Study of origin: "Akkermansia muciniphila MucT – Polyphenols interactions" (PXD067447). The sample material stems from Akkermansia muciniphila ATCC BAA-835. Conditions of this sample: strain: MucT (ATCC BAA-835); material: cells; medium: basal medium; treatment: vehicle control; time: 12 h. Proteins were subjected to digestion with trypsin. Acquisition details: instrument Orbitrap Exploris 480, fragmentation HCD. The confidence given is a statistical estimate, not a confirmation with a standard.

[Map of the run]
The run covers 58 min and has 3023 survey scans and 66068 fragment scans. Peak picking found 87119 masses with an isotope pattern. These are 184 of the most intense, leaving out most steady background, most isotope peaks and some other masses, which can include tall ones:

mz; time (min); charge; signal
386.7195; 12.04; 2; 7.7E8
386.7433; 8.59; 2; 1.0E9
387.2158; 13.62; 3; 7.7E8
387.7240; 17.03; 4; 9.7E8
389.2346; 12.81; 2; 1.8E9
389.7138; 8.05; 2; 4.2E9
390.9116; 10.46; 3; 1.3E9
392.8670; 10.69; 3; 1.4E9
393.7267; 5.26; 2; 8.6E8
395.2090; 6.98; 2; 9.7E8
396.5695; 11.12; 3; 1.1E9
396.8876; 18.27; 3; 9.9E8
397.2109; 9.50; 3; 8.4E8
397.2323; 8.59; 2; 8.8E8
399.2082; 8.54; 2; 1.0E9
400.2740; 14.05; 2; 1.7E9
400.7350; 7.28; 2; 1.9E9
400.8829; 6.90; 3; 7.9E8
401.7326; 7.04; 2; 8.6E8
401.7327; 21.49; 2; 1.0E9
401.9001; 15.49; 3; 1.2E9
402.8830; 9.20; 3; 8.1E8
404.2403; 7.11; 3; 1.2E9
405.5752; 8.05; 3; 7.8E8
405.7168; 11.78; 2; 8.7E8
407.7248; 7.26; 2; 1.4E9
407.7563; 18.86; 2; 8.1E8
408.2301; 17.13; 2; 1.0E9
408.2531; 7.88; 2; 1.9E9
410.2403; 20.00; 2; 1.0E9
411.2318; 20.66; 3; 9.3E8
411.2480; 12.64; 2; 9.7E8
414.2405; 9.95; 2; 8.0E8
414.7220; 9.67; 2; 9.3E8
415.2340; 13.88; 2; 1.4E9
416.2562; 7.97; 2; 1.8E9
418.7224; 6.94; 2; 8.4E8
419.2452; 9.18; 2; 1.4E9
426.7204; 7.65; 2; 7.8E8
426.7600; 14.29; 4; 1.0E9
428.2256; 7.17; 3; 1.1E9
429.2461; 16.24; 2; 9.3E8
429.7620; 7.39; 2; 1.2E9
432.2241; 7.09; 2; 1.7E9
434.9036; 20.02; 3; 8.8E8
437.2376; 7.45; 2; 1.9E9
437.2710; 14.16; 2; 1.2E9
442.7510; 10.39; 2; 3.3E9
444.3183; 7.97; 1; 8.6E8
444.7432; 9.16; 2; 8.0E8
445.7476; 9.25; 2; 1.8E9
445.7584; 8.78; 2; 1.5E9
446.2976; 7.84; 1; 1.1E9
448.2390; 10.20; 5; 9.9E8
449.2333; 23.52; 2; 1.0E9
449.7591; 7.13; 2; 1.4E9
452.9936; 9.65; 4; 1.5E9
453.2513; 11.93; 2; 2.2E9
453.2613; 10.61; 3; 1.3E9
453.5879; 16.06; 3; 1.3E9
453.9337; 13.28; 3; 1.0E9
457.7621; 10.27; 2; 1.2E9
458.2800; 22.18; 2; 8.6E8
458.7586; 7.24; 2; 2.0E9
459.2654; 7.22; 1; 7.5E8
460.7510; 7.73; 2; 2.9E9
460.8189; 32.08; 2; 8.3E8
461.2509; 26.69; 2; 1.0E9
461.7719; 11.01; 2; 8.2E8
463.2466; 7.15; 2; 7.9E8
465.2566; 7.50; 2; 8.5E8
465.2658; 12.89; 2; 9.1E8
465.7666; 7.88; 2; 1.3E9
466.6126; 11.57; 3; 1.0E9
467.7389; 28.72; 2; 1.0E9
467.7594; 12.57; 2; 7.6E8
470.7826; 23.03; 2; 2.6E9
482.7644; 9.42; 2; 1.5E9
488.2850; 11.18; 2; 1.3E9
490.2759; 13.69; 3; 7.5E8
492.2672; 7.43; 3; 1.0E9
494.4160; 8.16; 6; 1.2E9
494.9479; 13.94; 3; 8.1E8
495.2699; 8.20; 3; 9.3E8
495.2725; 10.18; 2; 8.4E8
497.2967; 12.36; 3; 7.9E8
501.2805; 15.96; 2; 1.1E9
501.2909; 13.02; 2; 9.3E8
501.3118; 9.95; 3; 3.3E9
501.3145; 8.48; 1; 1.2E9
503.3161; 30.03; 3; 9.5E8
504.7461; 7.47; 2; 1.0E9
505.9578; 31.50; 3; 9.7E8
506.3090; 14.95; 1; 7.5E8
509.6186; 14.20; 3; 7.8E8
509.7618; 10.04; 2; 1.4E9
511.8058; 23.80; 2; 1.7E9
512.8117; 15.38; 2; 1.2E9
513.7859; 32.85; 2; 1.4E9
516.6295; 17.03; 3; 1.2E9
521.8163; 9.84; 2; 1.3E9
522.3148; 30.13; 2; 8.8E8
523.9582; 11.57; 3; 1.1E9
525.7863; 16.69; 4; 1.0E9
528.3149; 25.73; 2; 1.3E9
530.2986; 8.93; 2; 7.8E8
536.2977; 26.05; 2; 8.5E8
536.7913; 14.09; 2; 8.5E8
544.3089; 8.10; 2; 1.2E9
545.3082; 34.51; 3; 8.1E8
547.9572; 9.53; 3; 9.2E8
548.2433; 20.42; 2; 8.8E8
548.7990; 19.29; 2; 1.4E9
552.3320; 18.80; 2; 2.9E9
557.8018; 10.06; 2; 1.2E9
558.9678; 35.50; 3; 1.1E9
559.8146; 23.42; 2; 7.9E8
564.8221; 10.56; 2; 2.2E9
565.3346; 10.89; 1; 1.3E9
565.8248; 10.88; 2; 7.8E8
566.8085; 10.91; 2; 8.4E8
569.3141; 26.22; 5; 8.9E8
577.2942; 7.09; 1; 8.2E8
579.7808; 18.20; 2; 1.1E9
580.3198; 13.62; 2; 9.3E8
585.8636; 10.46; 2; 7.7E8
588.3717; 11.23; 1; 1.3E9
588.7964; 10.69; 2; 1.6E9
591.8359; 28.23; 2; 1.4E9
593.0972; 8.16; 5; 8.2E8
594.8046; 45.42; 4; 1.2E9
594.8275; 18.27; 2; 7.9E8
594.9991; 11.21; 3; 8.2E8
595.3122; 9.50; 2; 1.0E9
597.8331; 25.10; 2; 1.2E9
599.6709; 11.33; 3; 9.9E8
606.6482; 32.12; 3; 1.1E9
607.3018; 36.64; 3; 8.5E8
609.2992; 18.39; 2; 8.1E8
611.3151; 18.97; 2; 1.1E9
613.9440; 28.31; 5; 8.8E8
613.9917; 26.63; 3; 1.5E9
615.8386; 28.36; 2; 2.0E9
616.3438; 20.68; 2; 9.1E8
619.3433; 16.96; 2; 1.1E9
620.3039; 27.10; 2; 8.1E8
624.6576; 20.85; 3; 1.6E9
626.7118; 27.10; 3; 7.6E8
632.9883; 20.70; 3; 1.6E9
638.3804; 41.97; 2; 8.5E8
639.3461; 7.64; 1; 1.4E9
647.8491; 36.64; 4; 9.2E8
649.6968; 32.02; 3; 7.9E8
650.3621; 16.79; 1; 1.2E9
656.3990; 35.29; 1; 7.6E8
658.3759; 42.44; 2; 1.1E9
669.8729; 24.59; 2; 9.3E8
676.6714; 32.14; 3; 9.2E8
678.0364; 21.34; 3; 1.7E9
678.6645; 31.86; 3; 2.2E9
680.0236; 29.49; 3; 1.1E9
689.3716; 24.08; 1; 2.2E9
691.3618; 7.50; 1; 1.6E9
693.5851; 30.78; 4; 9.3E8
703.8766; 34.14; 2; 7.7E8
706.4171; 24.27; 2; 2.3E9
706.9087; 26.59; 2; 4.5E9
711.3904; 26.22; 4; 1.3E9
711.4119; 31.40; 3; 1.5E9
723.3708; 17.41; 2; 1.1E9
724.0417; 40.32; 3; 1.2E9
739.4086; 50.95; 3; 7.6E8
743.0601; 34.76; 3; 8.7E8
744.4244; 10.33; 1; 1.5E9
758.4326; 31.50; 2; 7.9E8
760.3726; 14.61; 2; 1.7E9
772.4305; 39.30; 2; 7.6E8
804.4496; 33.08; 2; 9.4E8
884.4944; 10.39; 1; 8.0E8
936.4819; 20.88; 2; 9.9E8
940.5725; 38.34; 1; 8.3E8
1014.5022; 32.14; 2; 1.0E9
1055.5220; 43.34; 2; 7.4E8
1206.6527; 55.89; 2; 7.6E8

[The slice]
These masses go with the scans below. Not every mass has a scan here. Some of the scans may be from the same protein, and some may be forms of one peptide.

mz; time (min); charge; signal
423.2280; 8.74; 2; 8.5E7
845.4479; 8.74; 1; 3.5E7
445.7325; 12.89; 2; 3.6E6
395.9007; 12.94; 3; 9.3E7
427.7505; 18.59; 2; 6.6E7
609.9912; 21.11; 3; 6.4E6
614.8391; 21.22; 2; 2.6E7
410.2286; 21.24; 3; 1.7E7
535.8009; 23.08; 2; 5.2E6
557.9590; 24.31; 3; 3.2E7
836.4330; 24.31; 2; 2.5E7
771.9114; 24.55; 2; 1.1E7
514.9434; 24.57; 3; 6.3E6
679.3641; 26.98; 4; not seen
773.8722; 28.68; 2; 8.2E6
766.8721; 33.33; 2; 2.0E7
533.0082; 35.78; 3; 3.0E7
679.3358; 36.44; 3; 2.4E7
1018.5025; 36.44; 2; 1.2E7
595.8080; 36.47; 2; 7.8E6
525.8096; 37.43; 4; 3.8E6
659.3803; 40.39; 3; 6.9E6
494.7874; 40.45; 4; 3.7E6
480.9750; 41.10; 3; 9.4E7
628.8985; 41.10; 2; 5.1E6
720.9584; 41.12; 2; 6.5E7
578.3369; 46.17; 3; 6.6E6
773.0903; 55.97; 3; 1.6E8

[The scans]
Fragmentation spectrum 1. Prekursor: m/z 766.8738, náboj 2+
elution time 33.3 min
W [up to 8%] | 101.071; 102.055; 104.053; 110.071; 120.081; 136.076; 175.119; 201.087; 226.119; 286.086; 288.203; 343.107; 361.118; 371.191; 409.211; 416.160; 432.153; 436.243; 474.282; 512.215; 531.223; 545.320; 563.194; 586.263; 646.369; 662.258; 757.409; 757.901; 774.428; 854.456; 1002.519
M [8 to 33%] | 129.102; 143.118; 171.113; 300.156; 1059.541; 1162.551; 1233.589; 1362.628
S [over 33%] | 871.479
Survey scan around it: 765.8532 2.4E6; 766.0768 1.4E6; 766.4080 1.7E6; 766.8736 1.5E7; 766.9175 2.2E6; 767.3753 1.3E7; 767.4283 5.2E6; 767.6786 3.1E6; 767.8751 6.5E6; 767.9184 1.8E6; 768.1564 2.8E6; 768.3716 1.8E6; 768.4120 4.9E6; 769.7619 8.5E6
Sequences that fit:
  AVEACGMPQTAWLR 99%
From: 4-alpha-glucanotransferase (Amuc_1621, B2ULZ7)
Identified fragments:
mz,ion
101.07,Q immonium
102.06,E immonium
104.05,M immonium
143.12,a2
171.11,b2
175.12,y1
201.09,int(EA)
226.12,int(PQ)
288.20,y2
300.16,b3
361.12,int(EACG)
371.19,b4
436.24,y7++
474.28,y3
531.22,b6
545.32,y4
646.37,y5
662.26,b7
774.43,y6
854.46,y7-NH3
871.48,y7
1002.52,y8
1059.54,y9
1162.55,y10
1233.59,y11
1362.63,y12

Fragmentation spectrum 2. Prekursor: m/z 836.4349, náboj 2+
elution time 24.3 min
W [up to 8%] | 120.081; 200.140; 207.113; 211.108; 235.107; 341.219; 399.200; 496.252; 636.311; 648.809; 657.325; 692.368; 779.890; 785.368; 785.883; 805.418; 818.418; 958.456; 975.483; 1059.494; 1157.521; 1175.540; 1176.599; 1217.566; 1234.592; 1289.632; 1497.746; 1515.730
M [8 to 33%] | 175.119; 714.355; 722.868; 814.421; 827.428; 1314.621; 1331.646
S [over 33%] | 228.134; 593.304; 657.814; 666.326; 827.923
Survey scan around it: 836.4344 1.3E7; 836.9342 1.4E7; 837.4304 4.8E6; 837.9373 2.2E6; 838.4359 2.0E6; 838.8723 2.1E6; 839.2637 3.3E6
Sequences that fit:
  LNIPGTTGGTNWRER 90%
From: 4-alpha-glucanotransferase (Amuc_1621, B2ULZ7)
Identified fragments:
mz,ion
175.12,y1
200.14,a2
211.11,b2-NH3
228.13,b2
341.22,b3
657.33,y12-H2O++
657.81,y12-NH3++
666.33,y12++
714.36,y13-NH3++
722.87,y13++
779.89,y14++
827.43,p-H2O++
827.92,p-NH3++
958.46,y8-NH3
975.48,y8
1059.49,y9-NH3
1217.57,y11-NH3
1234.59,y11
1314.62,y12-NH3
1331.65,y12
1497.75,b14

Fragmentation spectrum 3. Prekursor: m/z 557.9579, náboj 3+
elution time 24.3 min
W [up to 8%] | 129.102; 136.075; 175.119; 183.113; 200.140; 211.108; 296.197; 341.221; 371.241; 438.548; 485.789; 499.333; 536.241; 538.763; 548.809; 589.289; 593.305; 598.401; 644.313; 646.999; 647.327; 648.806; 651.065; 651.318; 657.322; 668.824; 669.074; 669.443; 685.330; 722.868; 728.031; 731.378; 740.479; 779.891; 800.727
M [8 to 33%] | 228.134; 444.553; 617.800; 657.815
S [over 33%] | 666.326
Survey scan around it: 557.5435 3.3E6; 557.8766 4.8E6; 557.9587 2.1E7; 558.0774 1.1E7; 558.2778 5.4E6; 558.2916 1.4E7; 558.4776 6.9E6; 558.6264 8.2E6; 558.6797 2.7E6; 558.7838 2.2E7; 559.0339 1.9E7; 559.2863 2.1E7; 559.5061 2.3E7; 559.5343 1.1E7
Same neutral mass as scan 2, in a different charge state and at about the same time. Shared peaks include scan 2's b2, b3, y1, y12++, y13++ and y14++.
Sequences that fit:
  LNIPGTTGGTNWRER 99%
From: 4-alpha-glucanotransferase (Amuc_1621, B2ULZ7)
Identified fragments:
mz,ion
175.12,y1
200.14,a2
211.11,b2-NH3
228.13,b2
341.22,b3
444.55,y12+++
538.76,y9++
589.29,y10++
617.80,y11++
657.32,y12-H2O++
657.82,y12-NH3++
666.33,y12++
722.87,y13++
779.89,y14++

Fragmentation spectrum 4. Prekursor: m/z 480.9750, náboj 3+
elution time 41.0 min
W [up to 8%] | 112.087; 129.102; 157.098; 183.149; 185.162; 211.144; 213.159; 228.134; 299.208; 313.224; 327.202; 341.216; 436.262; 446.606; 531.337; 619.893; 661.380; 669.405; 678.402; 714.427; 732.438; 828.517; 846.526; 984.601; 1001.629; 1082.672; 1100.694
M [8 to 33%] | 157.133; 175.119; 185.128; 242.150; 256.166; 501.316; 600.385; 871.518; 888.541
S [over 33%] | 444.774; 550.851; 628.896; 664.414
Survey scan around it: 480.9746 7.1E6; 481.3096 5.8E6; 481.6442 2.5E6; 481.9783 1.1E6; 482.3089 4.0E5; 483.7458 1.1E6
Sequences that fit:
  LAGVVLPLFSLRR 99%
From: 4-alpha-glucanotransferase (Amuc_1621, B2ULZ7)
Identified fragments:
mz,ion
112.09,R-NH3 immonium
129.10,int(GV-CO)
157.10,int(GV)
157.13,a2
175.12,y1
183.15,int(LP-CO)
185.13,b2
211.14,int(LP)
213.16,int(VL)
228.13,int(AGV)
242.15,b3
256.17,int(GVV)
313.22,a4
327.20,int(AGVV)
341.22,b4
436.26,y7-NH3++
444.77,y7++
501.32,y8++
531.34,y4
550.85,y9++
600.39,y10++
619.89,y11-H2O++
628.90,y11++
661.38,y5-NH3
664.41,y12++
678.40,y5
714.43,int(PLFSLR)
871.52,y7-NH3
888.54,y7
984.60,y8-NH3
1001.63,y8
1100.69,y9

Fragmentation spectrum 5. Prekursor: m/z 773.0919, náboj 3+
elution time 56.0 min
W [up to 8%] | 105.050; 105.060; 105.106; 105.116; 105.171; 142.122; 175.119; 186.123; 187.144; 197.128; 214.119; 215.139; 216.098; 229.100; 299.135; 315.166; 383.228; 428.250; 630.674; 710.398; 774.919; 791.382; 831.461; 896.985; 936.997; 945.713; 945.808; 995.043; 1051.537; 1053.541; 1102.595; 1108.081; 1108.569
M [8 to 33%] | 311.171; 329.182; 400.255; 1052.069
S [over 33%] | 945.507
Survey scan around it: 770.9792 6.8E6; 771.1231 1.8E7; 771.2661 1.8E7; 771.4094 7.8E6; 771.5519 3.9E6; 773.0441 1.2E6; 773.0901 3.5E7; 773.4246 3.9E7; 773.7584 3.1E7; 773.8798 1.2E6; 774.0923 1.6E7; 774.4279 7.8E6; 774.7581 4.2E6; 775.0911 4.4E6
Sequences that fit:
  ITVNNERFLKRMLTWPNGK 30%
  ITNVNERFLKRMLTWPNGK 25%
  something else 45%
The order of two neighbouring residues is in doubt.
From: a variant or close relative of 4-alpha-glucanotransferase (Amuc_1621, B2ULZ7), if the peptide is right
Identified fragments under the best match:
mz,ion
186.12,y2-H2O
187.14,a2
197.13,b2-H2O
214.12,int(VN)
215.14,b2
315.17,int(TVN)
400.26,a4
428.25,b4
937.00,y15-NH3++
945.51,y15++
1052.07,y17++

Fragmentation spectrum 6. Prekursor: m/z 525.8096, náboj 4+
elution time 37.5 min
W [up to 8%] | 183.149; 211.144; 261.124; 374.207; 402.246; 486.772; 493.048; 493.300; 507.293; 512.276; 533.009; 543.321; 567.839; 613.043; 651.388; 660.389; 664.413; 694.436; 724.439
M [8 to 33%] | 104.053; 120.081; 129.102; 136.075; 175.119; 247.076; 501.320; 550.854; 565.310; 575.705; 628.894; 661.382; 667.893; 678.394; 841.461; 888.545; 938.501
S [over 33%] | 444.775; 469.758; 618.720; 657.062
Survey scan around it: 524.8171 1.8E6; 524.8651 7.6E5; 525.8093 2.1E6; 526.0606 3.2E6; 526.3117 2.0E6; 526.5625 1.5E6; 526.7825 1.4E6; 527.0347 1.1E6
Compared with scan 4, the neutral mass is about 659.31 Da heavier. Recurring here: scan 4's y1, y5, y7, y7++, y8++, y9++, y11++ and y12++.
Sequences that fit:
  MDEKRLAGVVLPLFSLRR 99%
From: 4-alpha-glucanotransferase (Amuc_1621, B2ULZ7)
Identified fragments:
mz,ion
104.05,M immonium
120.08,F immonium
175.12,y1
183.15,int(LP-CO)
211.14,int(LP)
247.08,b2
444.78,y7++
493.05,y17++++
493.30,y17++++ isotope
501.32,y8++
533.01,y14+++
550.85,y9++
575.71,y15+++
618.72,y16+++
628.89,y11++
657.06,y17+++
660.39,y5-H2O
661.38,y5-NH3
664.41,y12++
678.39,y5
888.55,y7

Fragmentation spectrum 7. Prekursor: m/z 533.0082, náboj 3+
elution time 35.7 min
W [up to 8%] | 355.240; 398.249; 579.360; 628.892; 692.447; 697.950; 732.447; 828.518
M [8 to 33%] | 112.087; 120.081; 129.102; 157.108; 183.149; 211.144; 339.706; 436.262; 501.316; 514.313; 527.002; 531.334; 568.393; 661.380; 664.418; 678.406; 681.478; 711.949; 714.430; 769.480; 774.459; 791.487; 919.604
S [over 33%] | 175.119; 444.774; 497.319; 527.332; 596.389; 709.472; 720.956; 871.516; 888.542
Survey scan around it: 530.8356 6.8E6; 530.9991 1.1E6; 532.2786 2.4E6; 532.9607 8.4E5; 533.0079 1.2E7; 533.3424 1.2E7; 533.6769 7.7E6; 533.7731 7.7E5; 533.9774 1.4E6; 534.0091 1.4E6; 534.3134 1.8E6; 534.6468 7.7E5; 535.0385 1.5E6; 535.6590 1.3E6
Relative to scan 4, this peptide measures about 156.10 Da heavier. Recurring here: that scan's y1, y4, y5, y7, y7++, y8++, y11++ and y12++. Shifted by that mass: scan 4's b3 to 398.25 (b4 here), b4 to 497.32 (b5 here).
Sequences that fit:
  RLAGVVLPLFSLRR 99%
From: 4-alpha-glucanotransferase (Amuc_1621, B2ULZ7)
Identified fragments:
mz,ion
112.09,R-NH3 immonium
120.08,F immonium
157.11,y1-H2O
175.12,y1
183.15,int(LP-CO)
211.14,int(LP)
339.71,y5++
355.24,b7++
398.25,b4
436.26,y7-NH3++
444.77,y7++
497.32,b5
501.32,y8++
514.31,y4-NH3
527.00,p-H2O+++
527.33,p-NH3+++
531.33,y4
568.39,a6
579.36,b6-NH3
596.39,b6
628.89,y11++
661.38,y5-NH3
664.42,y12++
678.41,y5
681.48,a7
692.45,b7-NH3
709.47,b7
711.95,b13++
714.43,int(PLFSLR)
720.96,y13++
774.46,y6-NH3
791.49,y6
871.52,y7-NH3
888.54,y7
919.60,b9

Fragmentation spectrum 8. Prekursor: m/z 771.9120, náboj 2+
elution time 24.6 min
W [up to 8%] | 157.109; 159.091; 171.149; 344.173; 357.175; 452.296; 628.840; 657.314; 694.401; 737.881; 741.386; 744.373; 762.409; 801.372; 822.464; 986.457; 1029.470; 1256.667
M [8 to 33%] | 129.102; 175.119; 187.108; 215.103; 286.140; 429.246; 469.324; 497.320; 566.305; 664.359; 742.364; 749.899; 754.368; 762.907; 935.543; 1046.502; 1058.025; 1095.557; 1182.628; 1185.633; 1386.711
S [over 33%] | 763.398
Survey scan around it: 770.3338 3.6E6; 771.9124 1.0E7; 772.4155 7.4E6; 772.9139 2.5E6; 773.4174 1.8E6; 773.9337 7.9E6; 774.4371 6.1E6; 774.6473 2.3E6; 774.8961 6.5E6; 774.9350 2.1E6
Sequences that fit:
  RLNIPGTTGGTNWR 90%
From: 4-alpha-glucanotransferase (Amuc_1621, B2ULZ7)
Identified fragments:
mz,ion
157.11,y1-H2O
159.09,W immonium
175.12,y1
344.17,y2-NH3
357.18,int(PGTT)
469.32,a4
497.32,b4
762.91,p-H2O++
763.40,p-NH3++
1029.47,y10-NH3
1046.50,y10
1182.63,b12
1386.71,y13

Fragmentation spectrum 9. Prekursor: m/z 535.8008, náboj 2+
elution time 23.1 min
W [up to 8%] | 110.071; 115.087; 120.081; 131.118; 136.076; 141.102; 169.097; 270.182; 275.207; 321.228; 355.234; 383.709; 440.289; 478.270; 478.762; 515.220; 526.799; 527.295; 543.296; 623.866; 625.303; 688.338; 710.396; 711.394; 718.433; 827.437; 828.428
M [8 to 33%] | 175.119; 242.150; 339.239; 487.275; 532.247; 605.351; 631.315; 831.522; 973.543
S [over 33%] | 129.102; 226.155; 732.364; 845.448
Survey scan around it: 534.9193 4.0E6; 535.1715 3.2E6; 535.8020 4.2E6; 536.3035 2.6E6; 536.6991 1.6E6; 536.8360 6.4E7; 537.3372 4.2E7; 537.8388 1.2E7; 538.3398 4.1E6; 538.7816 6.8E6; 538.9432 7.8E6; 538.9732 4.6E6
Sequences that fit:
  PKITVNNER 99%
From: 4-alpha-glucanotransferase (Amuc_1621, B2ULZ7)
Identified fragments:
mz,ion
175.12,y1
226.16,b2
270.18,b5++
321.23,b3-H2O
339.24,b3
440.29,b4
478.27,y8-H2O++
478.76,y8-NH3++
487.28,y8++
515.22,y4-NH3
526.80,p-H2O++
532.25,y4
631.32,y5
732.36,y6
827.44,y7-H2O
828.43,y7-NH3
845.45,y7
973.54,y8

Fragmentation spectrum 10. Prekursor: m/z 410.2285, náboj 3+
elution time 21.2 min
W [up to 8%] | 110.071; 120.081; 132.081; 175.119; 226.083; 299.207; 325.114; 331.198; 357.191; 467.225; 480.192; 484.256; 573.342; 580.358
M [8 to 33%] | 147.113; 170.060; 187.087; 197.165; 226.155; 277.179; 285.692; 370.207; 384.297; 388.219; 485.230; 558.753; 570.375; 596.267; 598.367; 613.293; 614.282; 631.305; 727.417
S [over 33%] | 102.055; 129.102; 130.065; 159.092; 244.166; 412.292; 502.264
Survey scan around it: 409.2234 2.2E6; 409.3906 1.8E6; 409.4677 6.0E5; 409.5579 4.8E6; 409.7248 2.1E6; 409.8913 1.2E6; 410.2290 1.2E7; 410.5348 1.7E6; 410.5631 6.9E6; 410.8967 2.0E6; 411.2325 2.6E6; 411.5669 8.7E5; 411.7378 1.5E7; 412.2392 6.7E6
Sequences that fit:
  KLGLWENGSPK 99%
From: 4-alpha-glucanotransferase (Amuc_1621, B2ULZ7)
Identified fragments:
mz,ion
102.06,E immonium
129.10,y1-H2O
147.11,y1
159.09,W immonium
226.16,y2-H2O
244.17,y2
299.21,b3
331.20,y3
357.19,int(GLW)
370.21,y4-H2O
384.30,a4
388.22,y4
412.29,b4
484.26,y5-H2O
485.23,y5-NH3
502.26,y5
570.38,a5
580.36,b5-H2O
598.37,b5
613.29,y6-H2O
614.28,y6-NH3
631.31,y6
727.42,b6

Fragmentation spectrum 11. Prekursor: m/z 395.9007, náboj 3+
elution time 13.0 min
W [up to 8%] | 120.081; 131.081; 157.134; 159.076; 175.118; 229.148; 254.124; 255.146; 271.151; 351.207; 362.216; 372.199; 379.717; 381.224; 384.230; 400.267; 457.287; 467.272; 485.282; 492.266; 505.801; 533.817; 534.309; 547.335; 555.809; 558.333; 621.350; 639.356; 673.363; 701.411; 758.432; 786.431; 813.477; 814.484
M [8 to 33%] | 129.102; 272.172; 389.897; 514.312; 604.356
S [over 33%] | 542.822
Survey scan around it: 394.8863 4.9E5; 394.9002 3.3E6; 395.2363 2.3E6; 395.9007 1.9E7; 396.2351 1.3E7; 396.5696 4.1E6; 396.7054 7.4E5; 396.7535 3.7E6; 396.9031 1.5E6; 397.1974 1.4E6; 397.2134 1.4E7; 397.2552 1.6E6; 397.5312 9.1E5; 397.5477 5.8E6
Sequences that fit:
  TGGRLPGFKPR 99%
From: 4-alpha-glucanotransferase (Amuc_1621, B2ULZ7)
Identified fragments:
mz,ion
120.08,F immonium
131.08,a2
159.08,b2
175.12,y1
255.15,y2-NH3
271.15,int(GGR)
272.17,y2
351.21,y6++
362.22,y10+++
372.20,b4
389.90,p-H2O+++
400.27,y3
457.29,a5
467.27,b5-H2O
485.28,b5
505.80,y9-NH3++
514.31,y9++
534.31,y10-NH3++
542.82,y10++
547.34,y4
604.36,y5
621.35,b7-H2O
639.36,b7
701.41,y6
758.43,a8
786.43,b8

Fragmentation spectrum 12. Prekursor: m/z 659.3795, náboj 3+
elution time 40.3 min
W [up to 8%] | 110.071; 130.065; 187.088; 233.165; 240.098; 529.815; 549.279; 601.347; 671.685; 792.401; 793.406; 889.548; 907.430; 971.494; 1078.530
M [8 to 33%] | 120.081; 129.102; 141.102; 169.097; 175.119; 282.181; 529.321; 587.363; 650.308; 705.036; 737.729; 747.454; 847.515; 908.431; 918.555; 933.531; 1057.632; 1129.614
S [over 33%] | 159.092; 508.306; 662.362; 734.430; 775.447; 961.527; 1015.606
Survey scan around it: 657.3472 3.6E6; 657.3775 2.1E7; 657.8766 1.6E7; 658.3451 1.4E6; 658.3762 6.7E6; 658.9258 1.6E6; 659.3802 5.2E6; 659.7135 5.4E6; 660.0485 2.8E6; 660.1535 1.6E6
Sequences that fit:
  SRYAAILWPALFGINKR 99%
From: 4-alpha-glucanotransferase (Amuc_1621, B2ULZ7)
Identified fragments:
mz,ion
120.08,F immonium
141.10,int(PA-CO)
159.09,W immonium
169.10,int(PA)
175.12,y1
282.18,int(PAL)
508.31,y9++
549.28,b5
587.36,y5
601.35,y10++
662.36,b6
734.43,y6
747.45,a7
775.45,b7
847.52,y7
918.56,y8
933.53,a8
961.53,b8
1015.61,y9
1129.61,b10

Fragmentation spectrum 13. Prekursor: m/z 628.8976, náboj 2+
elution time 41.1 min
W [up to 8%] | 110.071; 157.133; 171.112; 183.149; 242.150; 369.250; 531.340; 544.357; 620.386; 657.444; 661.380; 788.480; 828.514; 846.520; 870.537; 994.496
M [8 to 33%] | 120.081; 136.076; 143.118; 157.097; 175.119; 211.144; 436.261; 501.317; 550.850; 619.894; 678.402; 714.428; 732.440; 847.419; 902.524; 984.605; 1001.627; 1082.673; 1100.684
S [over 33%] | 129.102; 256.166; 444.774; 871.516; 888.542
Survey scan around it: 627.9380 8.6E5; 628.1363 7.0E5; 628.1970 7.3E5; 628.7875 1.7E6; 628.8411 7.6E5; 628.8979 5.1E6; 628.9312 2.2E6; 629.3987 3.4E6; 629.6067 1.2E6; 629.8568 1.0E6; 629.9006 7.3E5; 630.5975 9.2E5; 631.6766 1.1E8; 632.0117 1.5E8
Against scan 4, the neutral mass is about 184.12 Da lighter. The two peak together, so the shorter may have broken off the longer in the ion source. Recurring here: scan 4's y4, y5, y7, y7++, y8, y8++, y9 and y9++. Moved by the same mass: scan 4's b4 to 157.10 (b2 here).
Sequences that fit:
  GVVLPLFSLRR 99%
From: 4-alpha-glucanotransferase (Amuc_1621, B2ULZ7)
Identified fragments:
mz,ion
120.08,F immonium
129.10,a2
157.10,b2
175.12,y1
183.15,int(LP-CO)
211.14,int(LP)
256.17,b3
369.25,b4
436.26,y7-NH3++
444.77,y7++
501.32,y8++
531.34,y4
550.85,y9++
619.89,p-H2O++
620.39,p-NH3++
661.38,y5-NH3
678.40,y5
714.43,int(PLFSLR)
870.54,y7-H2O
871.52,y7-NH3
888.54,y7
984.61,y8-NH3
1001.63,y8
1082.67,b10
1100.68,y9

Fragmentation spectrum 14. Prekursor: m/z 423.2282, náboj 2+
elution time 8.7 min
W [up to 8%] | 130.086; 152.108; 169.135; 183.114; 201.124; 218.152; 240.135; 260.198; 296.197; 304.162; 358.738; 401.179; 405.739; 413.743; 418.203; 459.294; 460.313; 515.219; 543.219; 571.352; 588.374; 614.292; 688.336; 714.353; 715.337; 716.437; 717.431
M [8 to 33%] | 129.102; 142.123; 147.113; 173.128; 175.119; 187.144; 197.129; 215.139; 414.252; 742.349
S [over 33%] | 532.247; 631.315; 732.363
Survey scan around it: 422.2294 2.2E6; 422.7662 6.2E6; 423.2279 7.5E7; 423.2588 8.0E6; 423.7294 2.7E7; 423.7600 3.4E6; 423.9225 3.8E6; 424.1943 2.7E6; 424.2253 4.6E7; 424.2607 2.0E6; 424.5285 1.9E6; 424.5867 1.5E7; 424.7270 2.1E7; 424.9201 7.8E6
Against scan 9, the neutral mass is about 225.15 Da lighter. Shared peaks include that scan's y1, y4, y5 and y6. Shifted by that mass: that scan's b4 to 215.14 (b2 here).
Sequences that fit:
  ITVNNER 99%
From: 4-alpha-glucanotransferase (Amuc_1621, B2ULZ7)
Identified fragments:
mz,ion
173.13,int(TV-CO)
175.12,y1
183.11,int(TV-H2O)
187.14,a2
197.13,b2-H2O
201.12,int(TV)
215.14,b2
296.20,b3-H2O
304.16,y2
401.18,y3-NH3
418.20,y3
515.22,y4-NH3
532.25,y4
614.29,y5-NH3
631.32,y5
714.35,y6-H2O
715.34,y6-NH3
732.36,y6

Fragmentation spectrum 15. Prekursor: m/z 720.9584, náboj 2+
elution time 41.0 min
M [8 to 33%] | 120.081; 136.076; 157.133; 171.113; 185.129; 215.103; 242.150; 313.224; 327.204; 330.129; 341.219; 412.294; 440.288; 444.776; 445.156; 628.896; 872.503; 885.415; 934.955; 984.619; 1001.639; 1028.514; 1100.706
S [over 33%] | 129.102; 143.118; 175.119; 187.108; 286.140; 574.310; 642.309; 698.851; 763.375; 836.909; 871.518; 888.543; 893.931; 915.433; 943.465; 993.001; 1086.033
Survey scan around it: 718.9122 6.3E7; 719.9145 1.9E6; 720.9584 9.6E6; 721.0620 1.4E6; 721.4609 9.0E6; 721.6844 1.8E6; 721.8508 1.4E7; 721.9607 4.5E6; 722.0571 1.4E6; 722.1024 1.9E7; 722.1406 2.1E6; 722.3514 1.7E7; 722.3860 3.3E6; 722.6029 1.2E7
Same neutral mass as scan 4, in a different charge state and at about the same time. The peaks in common include scan 4's b2, b3, b4, y1, y7, y7++, y9 and y11++.
Sequences that fit:
  LAGVVLPLFSLRR 99%
From: 4-alpha-glucanotransferase (Amuc_1621, B2ULZ7)
Identified fragments:
mz,ion
120.08,F immonium
157.13,a2
175.12,y1
185.13,b2
242.15,b3
313.22,a4
327.20,int(AGVV)
341.22,b4
412.29,a5
440.29,b5
444.78,y7++
628.90,y11++
871.52,y7-NH3
888.54,y7
1100.71,y9

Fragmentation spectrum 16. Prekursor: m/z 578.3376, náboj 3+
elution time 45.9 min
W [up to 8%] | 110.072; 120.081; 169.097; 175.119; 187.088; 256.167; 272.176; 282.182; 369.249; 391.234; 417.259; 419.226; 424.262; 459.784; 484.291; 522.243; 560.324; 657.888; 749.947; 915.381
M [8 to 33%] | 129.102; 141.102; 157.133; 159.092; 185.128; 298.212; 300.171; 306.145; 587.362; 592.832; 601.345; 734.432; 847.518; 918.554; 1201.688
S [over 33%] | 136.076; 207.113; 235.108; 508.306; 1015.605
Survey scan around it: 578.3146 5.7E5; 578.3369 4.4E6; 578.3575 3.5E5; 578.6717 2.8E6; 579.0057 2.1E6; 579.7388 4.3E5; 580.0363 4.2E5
Against scan 12, this peptide measures about 243.13 Da lighter. Shared peaks include that scan's y1, y5, y6, y7, y8, y9, y9++ and y10++. Moved by the same mass: scan 12's b5 to 306.15 (b3 here), b6 to 419.23 (b4 here).
Sequences that fit:
  YAAILWPALFGINKR 99%
From: 4-alpha-glucanotransferase (Amuc_1621, B2ULZ7)
Identified fragments:
mz,ion
120.08,F immonium
136.08,Y immonium
141.10,int(PA-CO)
157.13,int(AI-CO)
159.09,W immonium
169.10,int(PA)
175.12,y1
185.13,int(AI)
207.11,a2
235.11,b2
256.17,int(AAI)
272.18,int(LW-CO)
282.18,int(PAL)
298.21,int(AIL)
300.17,int(LW)
306.15,b3
369.25,int(AAIL)
391.23,a4
417.26,y3
419.23,b4
424.26,y7++
459.78,y8++
484.29,int(AILW)
508.31,y9++
587.36,y5
592.83,y10-NH3++
601.35,y10++
657.89,y11++
734.43,y6
749.95,y13++
847.52,y7
918.55,y8
1015.61,y9
1201.69,y10

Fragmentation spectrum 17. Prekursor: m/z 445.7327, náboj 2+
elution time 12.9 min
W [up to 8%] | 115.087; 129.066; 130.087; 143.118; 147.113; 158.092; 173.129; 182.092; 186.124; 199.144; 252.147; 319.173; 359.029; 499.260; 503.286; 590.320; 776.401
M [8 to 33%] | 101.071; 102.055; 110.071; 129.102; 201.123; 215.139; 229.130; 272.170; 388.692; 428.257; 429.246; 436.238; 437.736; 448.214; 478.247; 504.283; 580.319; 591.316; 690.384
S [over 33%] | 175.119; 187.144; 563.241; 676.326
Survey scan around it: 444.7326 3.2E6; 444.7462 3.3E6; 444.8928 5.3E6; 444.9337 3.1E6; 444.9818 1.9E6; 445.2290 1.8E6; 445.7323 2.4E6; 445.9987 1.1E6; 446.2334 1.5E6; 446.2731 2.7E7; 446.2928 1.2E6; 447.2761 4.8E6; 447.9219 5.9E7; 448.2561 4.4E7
Sequences that fit:
  TIIDESGR 99%
From: 4-alpha-glucanotransferase (Amuc_1621, B2ULZ7)
Identified fragments:
mz,ion
102.06,E immonium
158.09,y1-NH3
175.12,y1
187.14,a2
215.14,b2
319.17,y3
448.21,y4
563.24,y5
676.33,y6

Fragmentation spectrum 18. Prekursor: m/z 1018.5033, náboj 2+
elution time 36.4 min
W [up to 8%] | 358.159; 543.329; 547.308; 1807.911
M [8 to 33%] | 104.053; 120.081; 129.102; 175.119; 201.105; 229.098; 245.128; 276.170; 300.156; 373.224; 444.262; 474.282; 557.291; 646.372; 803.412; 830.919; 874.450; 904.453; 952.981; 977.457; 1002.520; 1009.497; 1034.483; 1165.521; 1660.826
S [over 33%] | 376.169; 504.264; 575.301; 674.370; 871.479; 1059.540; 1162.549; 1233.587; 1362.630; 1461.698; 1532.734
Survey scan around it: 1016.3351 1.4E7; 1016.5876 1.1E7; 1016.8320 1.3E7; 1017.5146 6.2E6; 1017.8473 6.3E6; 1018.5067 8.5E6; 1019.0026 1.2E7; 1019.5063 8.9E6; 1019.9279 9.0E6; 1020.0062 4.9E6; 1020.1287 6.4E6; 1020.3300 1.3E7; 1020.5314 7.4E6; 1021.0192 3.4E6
Compared with scan 1, the neutral mass is about 503.26 Da heavier. Recurring here: that scan's y3, y5, y7, y8, y9, y10, y11 and y12. Shifted by that mass: that scan's b2 to 674.37 (b6 here), b3 to 803.41 (b7 here), b4 to 874.45 (b8 here), b6 to 1034.48 (b10 here), b7 to 1165.52 (b11 here).
Sequences that fit:
  MPFKAVEACGMPQTAWLR 99%
From: 4-alpha-glucanotransferase (Amuc_1621, B2ULZ7)
Identified fragments:
mz,ion
104.05,M immonium
120.08,F immonium
175.12,y1
201.11,a2
229.10,b2
245.13,int(PF)
276.17,int(FK)
300.16,int(AVE)
358.16,b3-H2O
373.22,int(PFK)
376.17,b3
444.26,int(PFKA)
474.28,y3
504.26,b4
543.33,int(PFKAV)
547.31,a5
557.29,b5-H2O
575.30,b5
646.37,y5
674.37,b6
803.41,b7
830.92,y15++
871.48,y7
874.45,b8
904.45,y16++
952.98,y17++
977.46,b9
1002.52,y8
1009.50,p-H2O++
1034.48,b10
1059.54,y9
1162.55,y10
1165.52,b11
1233.59,y11
1362.63,y12
1461.70,y13
1532.73,y14
1660.83,y15
1807.91,y16

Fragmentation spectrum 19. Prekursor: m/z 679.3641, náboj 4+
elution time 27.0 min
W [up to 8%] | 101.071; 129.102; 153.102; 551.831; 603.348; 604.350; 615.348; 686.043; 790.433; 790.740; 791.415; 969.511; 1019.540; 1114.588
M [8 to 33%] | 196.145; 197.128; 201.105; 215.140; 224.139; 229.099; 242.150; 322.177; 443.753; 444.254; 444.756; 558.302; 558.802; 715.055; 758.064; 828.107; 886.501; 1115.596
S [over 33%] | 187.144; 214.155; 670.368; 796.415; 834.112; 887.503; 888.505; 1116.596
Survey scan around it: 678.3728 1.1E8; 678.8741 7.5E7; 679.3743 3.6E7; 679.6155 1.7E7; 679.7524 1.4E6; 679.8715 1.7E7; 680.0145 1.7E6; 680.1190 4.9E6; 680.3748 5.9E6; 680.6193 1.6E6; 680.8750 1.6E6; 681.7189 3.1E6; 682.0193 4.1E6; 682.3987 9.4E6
Sequences that fit:
  TIIDESGRTPLQGEDAIRALKESSK 90%
From: 4-alpha-glucanotransferase (Amuc_1621, B2ULZ7)
Identified fragments:
mz,ion
101.07,Q immonium
129.10,y1-H2O
187.14,a2
197.13,b2-H2O
215.14,b2
551.83,y10++
686.04,y19+++
715.06,y20+++
758.06,y21+++
796.42,y22+++
834.11,y23+++
1019.54,y19-H2O++

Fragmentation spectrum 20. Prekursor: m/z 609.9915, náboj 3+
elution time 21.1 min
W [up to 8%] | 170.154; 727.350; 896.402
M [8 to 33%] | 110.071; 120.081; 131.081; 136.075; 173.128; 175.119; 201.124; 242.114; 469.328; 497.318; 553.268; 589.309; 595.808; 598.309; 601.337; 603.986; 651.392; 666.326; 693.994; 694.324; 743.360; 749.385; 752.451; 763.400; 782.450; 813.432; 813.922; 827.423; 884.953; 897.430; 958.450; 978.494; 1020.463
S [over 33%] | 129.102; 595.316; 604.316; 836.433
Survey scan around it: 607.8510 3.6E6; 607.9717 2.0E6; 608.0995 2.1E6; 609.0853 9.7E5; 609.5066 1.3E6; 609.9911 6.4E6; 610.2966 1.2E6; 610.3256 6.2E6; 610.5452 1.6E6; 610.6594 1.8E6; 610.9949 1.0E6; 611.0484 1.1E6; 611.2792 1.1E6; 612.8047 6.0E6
Relative to scan 2, this peptide measures about 156.10 Da heavier. Shared peaks include scan 2's y1 and y12++. Moved by the same mass: scan 2's b3 to 497.32 (b4 here).
Sequences that fit:
  RLNIPGTTGGTNWRER 90%
From: 4-alpha-glucanotransferase (Amuc_1621, B2ULZ7)
Identified fragments:
mz,ion
175.12,y1
469.33,a4
497.32,b4
603.99,p-H2O+++
604.32,p-NH3+++
651.39,b6
666.33,y12++
743.36,y5-NH3
827.42,b15++
836.43,y15++
958.45,y8-NH3

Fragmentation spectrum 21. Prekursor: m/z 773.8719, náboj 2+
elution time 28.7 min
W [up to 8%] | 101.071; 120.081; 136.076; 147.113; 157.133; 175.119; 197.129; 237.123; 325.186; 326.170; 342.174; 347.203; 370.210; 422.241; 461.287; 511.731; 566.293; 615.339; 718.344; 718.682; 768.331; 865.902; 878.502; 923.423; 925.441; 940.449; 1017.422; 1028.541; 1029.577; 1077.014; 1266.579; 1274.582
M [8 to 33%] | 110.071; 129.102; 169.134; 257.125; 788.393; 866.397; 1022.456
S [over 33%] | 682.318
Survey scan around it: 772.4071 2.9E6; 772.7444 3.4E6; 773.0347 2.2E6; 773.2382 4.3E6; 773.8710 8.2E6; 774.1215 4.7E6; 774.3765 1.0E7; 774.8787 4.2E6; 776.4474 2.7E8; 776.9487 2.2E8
Sequences that fit: unidentified
Several fragments fit a peptide of similar m/z: AANLQEQAGGPPLNPVEMGYEHPDDWKK, 4+, precursor 773.62. Ions: y1 147.11, b3 257.13, b4 370.21, y3 461.29, y6 788.39, b10 940.45, y10 1274.58

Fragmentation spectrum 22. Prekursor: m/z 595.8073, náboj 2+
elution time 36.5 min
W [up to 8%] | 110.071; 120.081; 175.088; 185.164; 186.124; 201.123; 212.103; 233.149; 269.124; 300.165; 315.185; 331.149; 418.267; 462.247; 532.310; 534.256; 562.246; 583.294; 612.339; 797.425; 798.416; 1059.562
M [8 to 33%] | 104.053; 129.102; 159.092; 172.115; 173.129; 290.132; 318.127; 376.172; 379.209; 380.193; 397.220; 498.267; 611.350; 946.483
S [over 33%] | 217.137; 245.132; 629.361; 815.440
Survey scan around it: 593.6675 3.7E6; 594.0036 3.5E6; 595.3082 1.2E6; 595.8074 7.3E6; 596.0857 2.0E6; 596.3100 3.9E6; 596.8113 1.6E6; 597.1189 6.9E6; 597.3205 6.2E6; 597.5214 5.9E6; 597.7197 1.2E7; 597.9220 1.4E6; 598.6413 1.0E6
Sequences that fit:
  MLMWPNGKTL 99%
From: 4-alpha-glucanotransferase (Amuc_1621, B2ULZ7)
Identified fragments:
mz,ion
104.05,M immonium
159.09,W immonium
186.12,int(GK)
212.10,int(PN)
217.14,a2
233.15,y2
245.13,b2
269.12,int(PNG)
290.13,int(MW-CO)
300.17,int(NGK)
315.19,y6++
318.13,int(MW)
376.17,b3
397.22,int(PNGK)
418.27,y4
498.27,int(PNGKT)
532.31,y5
534.26,a4
562.25,b4
611.35,y6-H2O
612.34,y6-NH3
629.36,y6
797.43,y7-H2O
798.42,y7-NH3
815.44,y7
946.48,y8
1059.56,y9

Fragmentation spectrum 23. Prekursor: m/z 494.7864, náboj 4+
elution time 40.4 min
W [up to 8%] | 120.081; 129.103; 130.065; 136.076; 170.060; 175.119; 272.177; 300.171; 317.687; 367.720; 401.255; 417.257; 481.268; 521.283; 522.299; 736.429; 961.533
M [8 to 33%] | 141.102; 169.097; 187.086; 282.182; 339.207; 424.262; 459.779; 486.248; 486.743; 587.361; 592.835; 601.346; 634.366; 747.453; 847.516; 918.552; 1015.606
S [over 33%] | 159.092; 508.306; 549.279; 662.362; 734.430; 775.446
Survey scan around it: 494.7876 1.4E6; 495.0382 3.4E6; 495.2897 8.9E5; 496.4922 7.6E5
Same neutral mass as scan 12, in a different charge state and at about the same time. Shared peaks include scan 12's y1, y5, y6, y7, y8, y9, y9++ and y10++.
Sequences that fit:
  SRYAAILWPALFGINKR 99%
From: 4-alpha-glucanotransferase (Amuc_1621, B2ULZ7)
Identified fragments:
mz,ion
120.08,F immonium
136.08,Y immonium
141.10,int(PA-CO)
159.09,W immonium
169.10,int(PA)
175.12,y1
272.18,int(LW-CO)
282.18,int(PAL)
300.17,int(LW)
339.21,y9+++
367.72,y6++
417.26,y3
424.26,y7++
459.78,y8++
481.27,b8++
508.31,y9++
521.28,b9-NH3++
549.28,b5
587.36,y5
592.84,y10-NH3++
601.35,y10++
634.37,a6
662.36,b6
734.43,y6
747.45,a7
775.45,b7
847.52,y7
918.55,y8
961.53,b8
1015.61,y9

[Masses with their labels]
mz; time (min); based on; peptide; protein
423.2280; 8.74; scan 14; ITVNNER; 4-alpha-glucanotransferase (B2ULZ7)
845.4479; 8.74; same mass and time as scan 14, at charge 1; ITVNNER; 4-alpha-glucanotransferase (B2ULZ7)
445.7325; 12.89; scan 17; TIIDESGR; 4-alpha-glucanotransferase (B2ULZ7)
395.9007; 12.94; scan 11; TGGRLPGFKPR; 4-alpha-glucanotransferase (B2ULZ7)
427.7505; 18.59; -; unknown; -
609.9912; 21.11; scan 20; RLNIPGTTGGTNWRER; 4-alpha-glucanotransferase (B2ULZ7)
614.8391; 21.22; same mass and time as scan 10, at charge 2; KLGLWENGSPK; 4-alpha-glucanotransferase (B2ULZ7)
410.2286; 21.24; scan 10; KLGLWENGSPK; 4-alpha-glucanotransferase (B2ULZ7)
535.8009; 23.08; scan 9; PKITVNNER; 4-alpha-glucanotransferase (B2ULZ7)
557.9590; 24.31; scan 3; LNIPGTTGGTNWRER; 4-alpha-glucanotransferase (B2ULZ7)
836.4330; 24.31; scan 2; LNIPGTTGGTNWRER; 4-alpha-glucanotransferase (B2ULZ7)
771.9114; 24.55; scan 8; RLNIPGTTGGTNWR; 4-alpha-glucanotransferase (B2ULZ7)
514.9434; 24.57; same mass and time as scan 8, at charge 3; RLNIPGTTGGTNWR; 4-alpha-glucanotransferase (B2ULZ7)
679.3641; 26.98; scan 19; TIIDESGRTPLQGEDAIRALKESSK; 4-alpha-glucanotransferase (B2ULZ7)
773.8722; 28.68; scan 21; unknown; -
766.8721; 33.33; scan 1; AVEACGMPQTAWLR; 4-alpha-glucanotransferase (B2ULZ7)
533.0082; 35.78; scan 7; RLAGVVLPLFSLRR; 4-alpha-glucanotransferase (B2ULZ7)
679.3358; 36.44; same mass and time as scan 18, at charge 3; MPFKAVEACGMPQTAWLR; 4-alpha-glucanotransferase (B2ULZ7)
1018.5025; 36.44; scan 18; MPFKAVEACGMPQTAWLR; 4-alpha-glucanotransferase (B2ULZ7)
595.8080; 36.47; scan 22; MLMWPNGKTL; 4-alpha-glucanotransferase (B2ULZ7)
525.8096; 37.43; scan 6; MDEKRLAGVVLPLFSLRR; 4-alpha-glucanotransferase (B2ULZ7)
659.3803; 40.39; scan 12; SRYAAILWPALFGINKR; 4-alpha-glucanotransferase (B2ULZ7)
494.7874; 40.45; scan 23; SRYAAILWPALFGINKR; 4-alpha-glucanotransferase (B2ULZ7)
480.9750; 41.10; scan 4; LAGVVLPLFSLRR; 4-alpha-glucanotransferase (B2ULZ7)
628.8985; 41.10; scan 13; GVVLPLFSLRR; 4-alpha-glucanotransferase (B2ULZ7)
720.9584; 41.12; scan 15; LAGVVLPLFSLRR; 4-alpha-glucanotransferase (B2ULZ7)
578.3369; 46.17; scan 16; YAAILWPALFGINKR; 4-alpha-glucanotransferase (B2ULZ7)
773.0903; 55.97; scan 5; ITVNNERFLKRMLTWPNGK (only a guess); a variant or close relative of 4-alpha-glucanotransferase (B2ULZ7), if the peptide is right

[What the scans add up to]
- Scans 1, 2, 3, 4, 6, 7, 8, 9, 10, 11, 12, 13, 14, 15, 16, 17, 18, 19, 20, 22 and 23: 18 peptides of 4-alpha-glucanotransferase (Amuc_1621, B2ULZ7). These scans cover residues 5-22, 341-351, 457-467, 523-597, 601-609 and 614-623 of its 623 residues. Scan 5 may belong here too.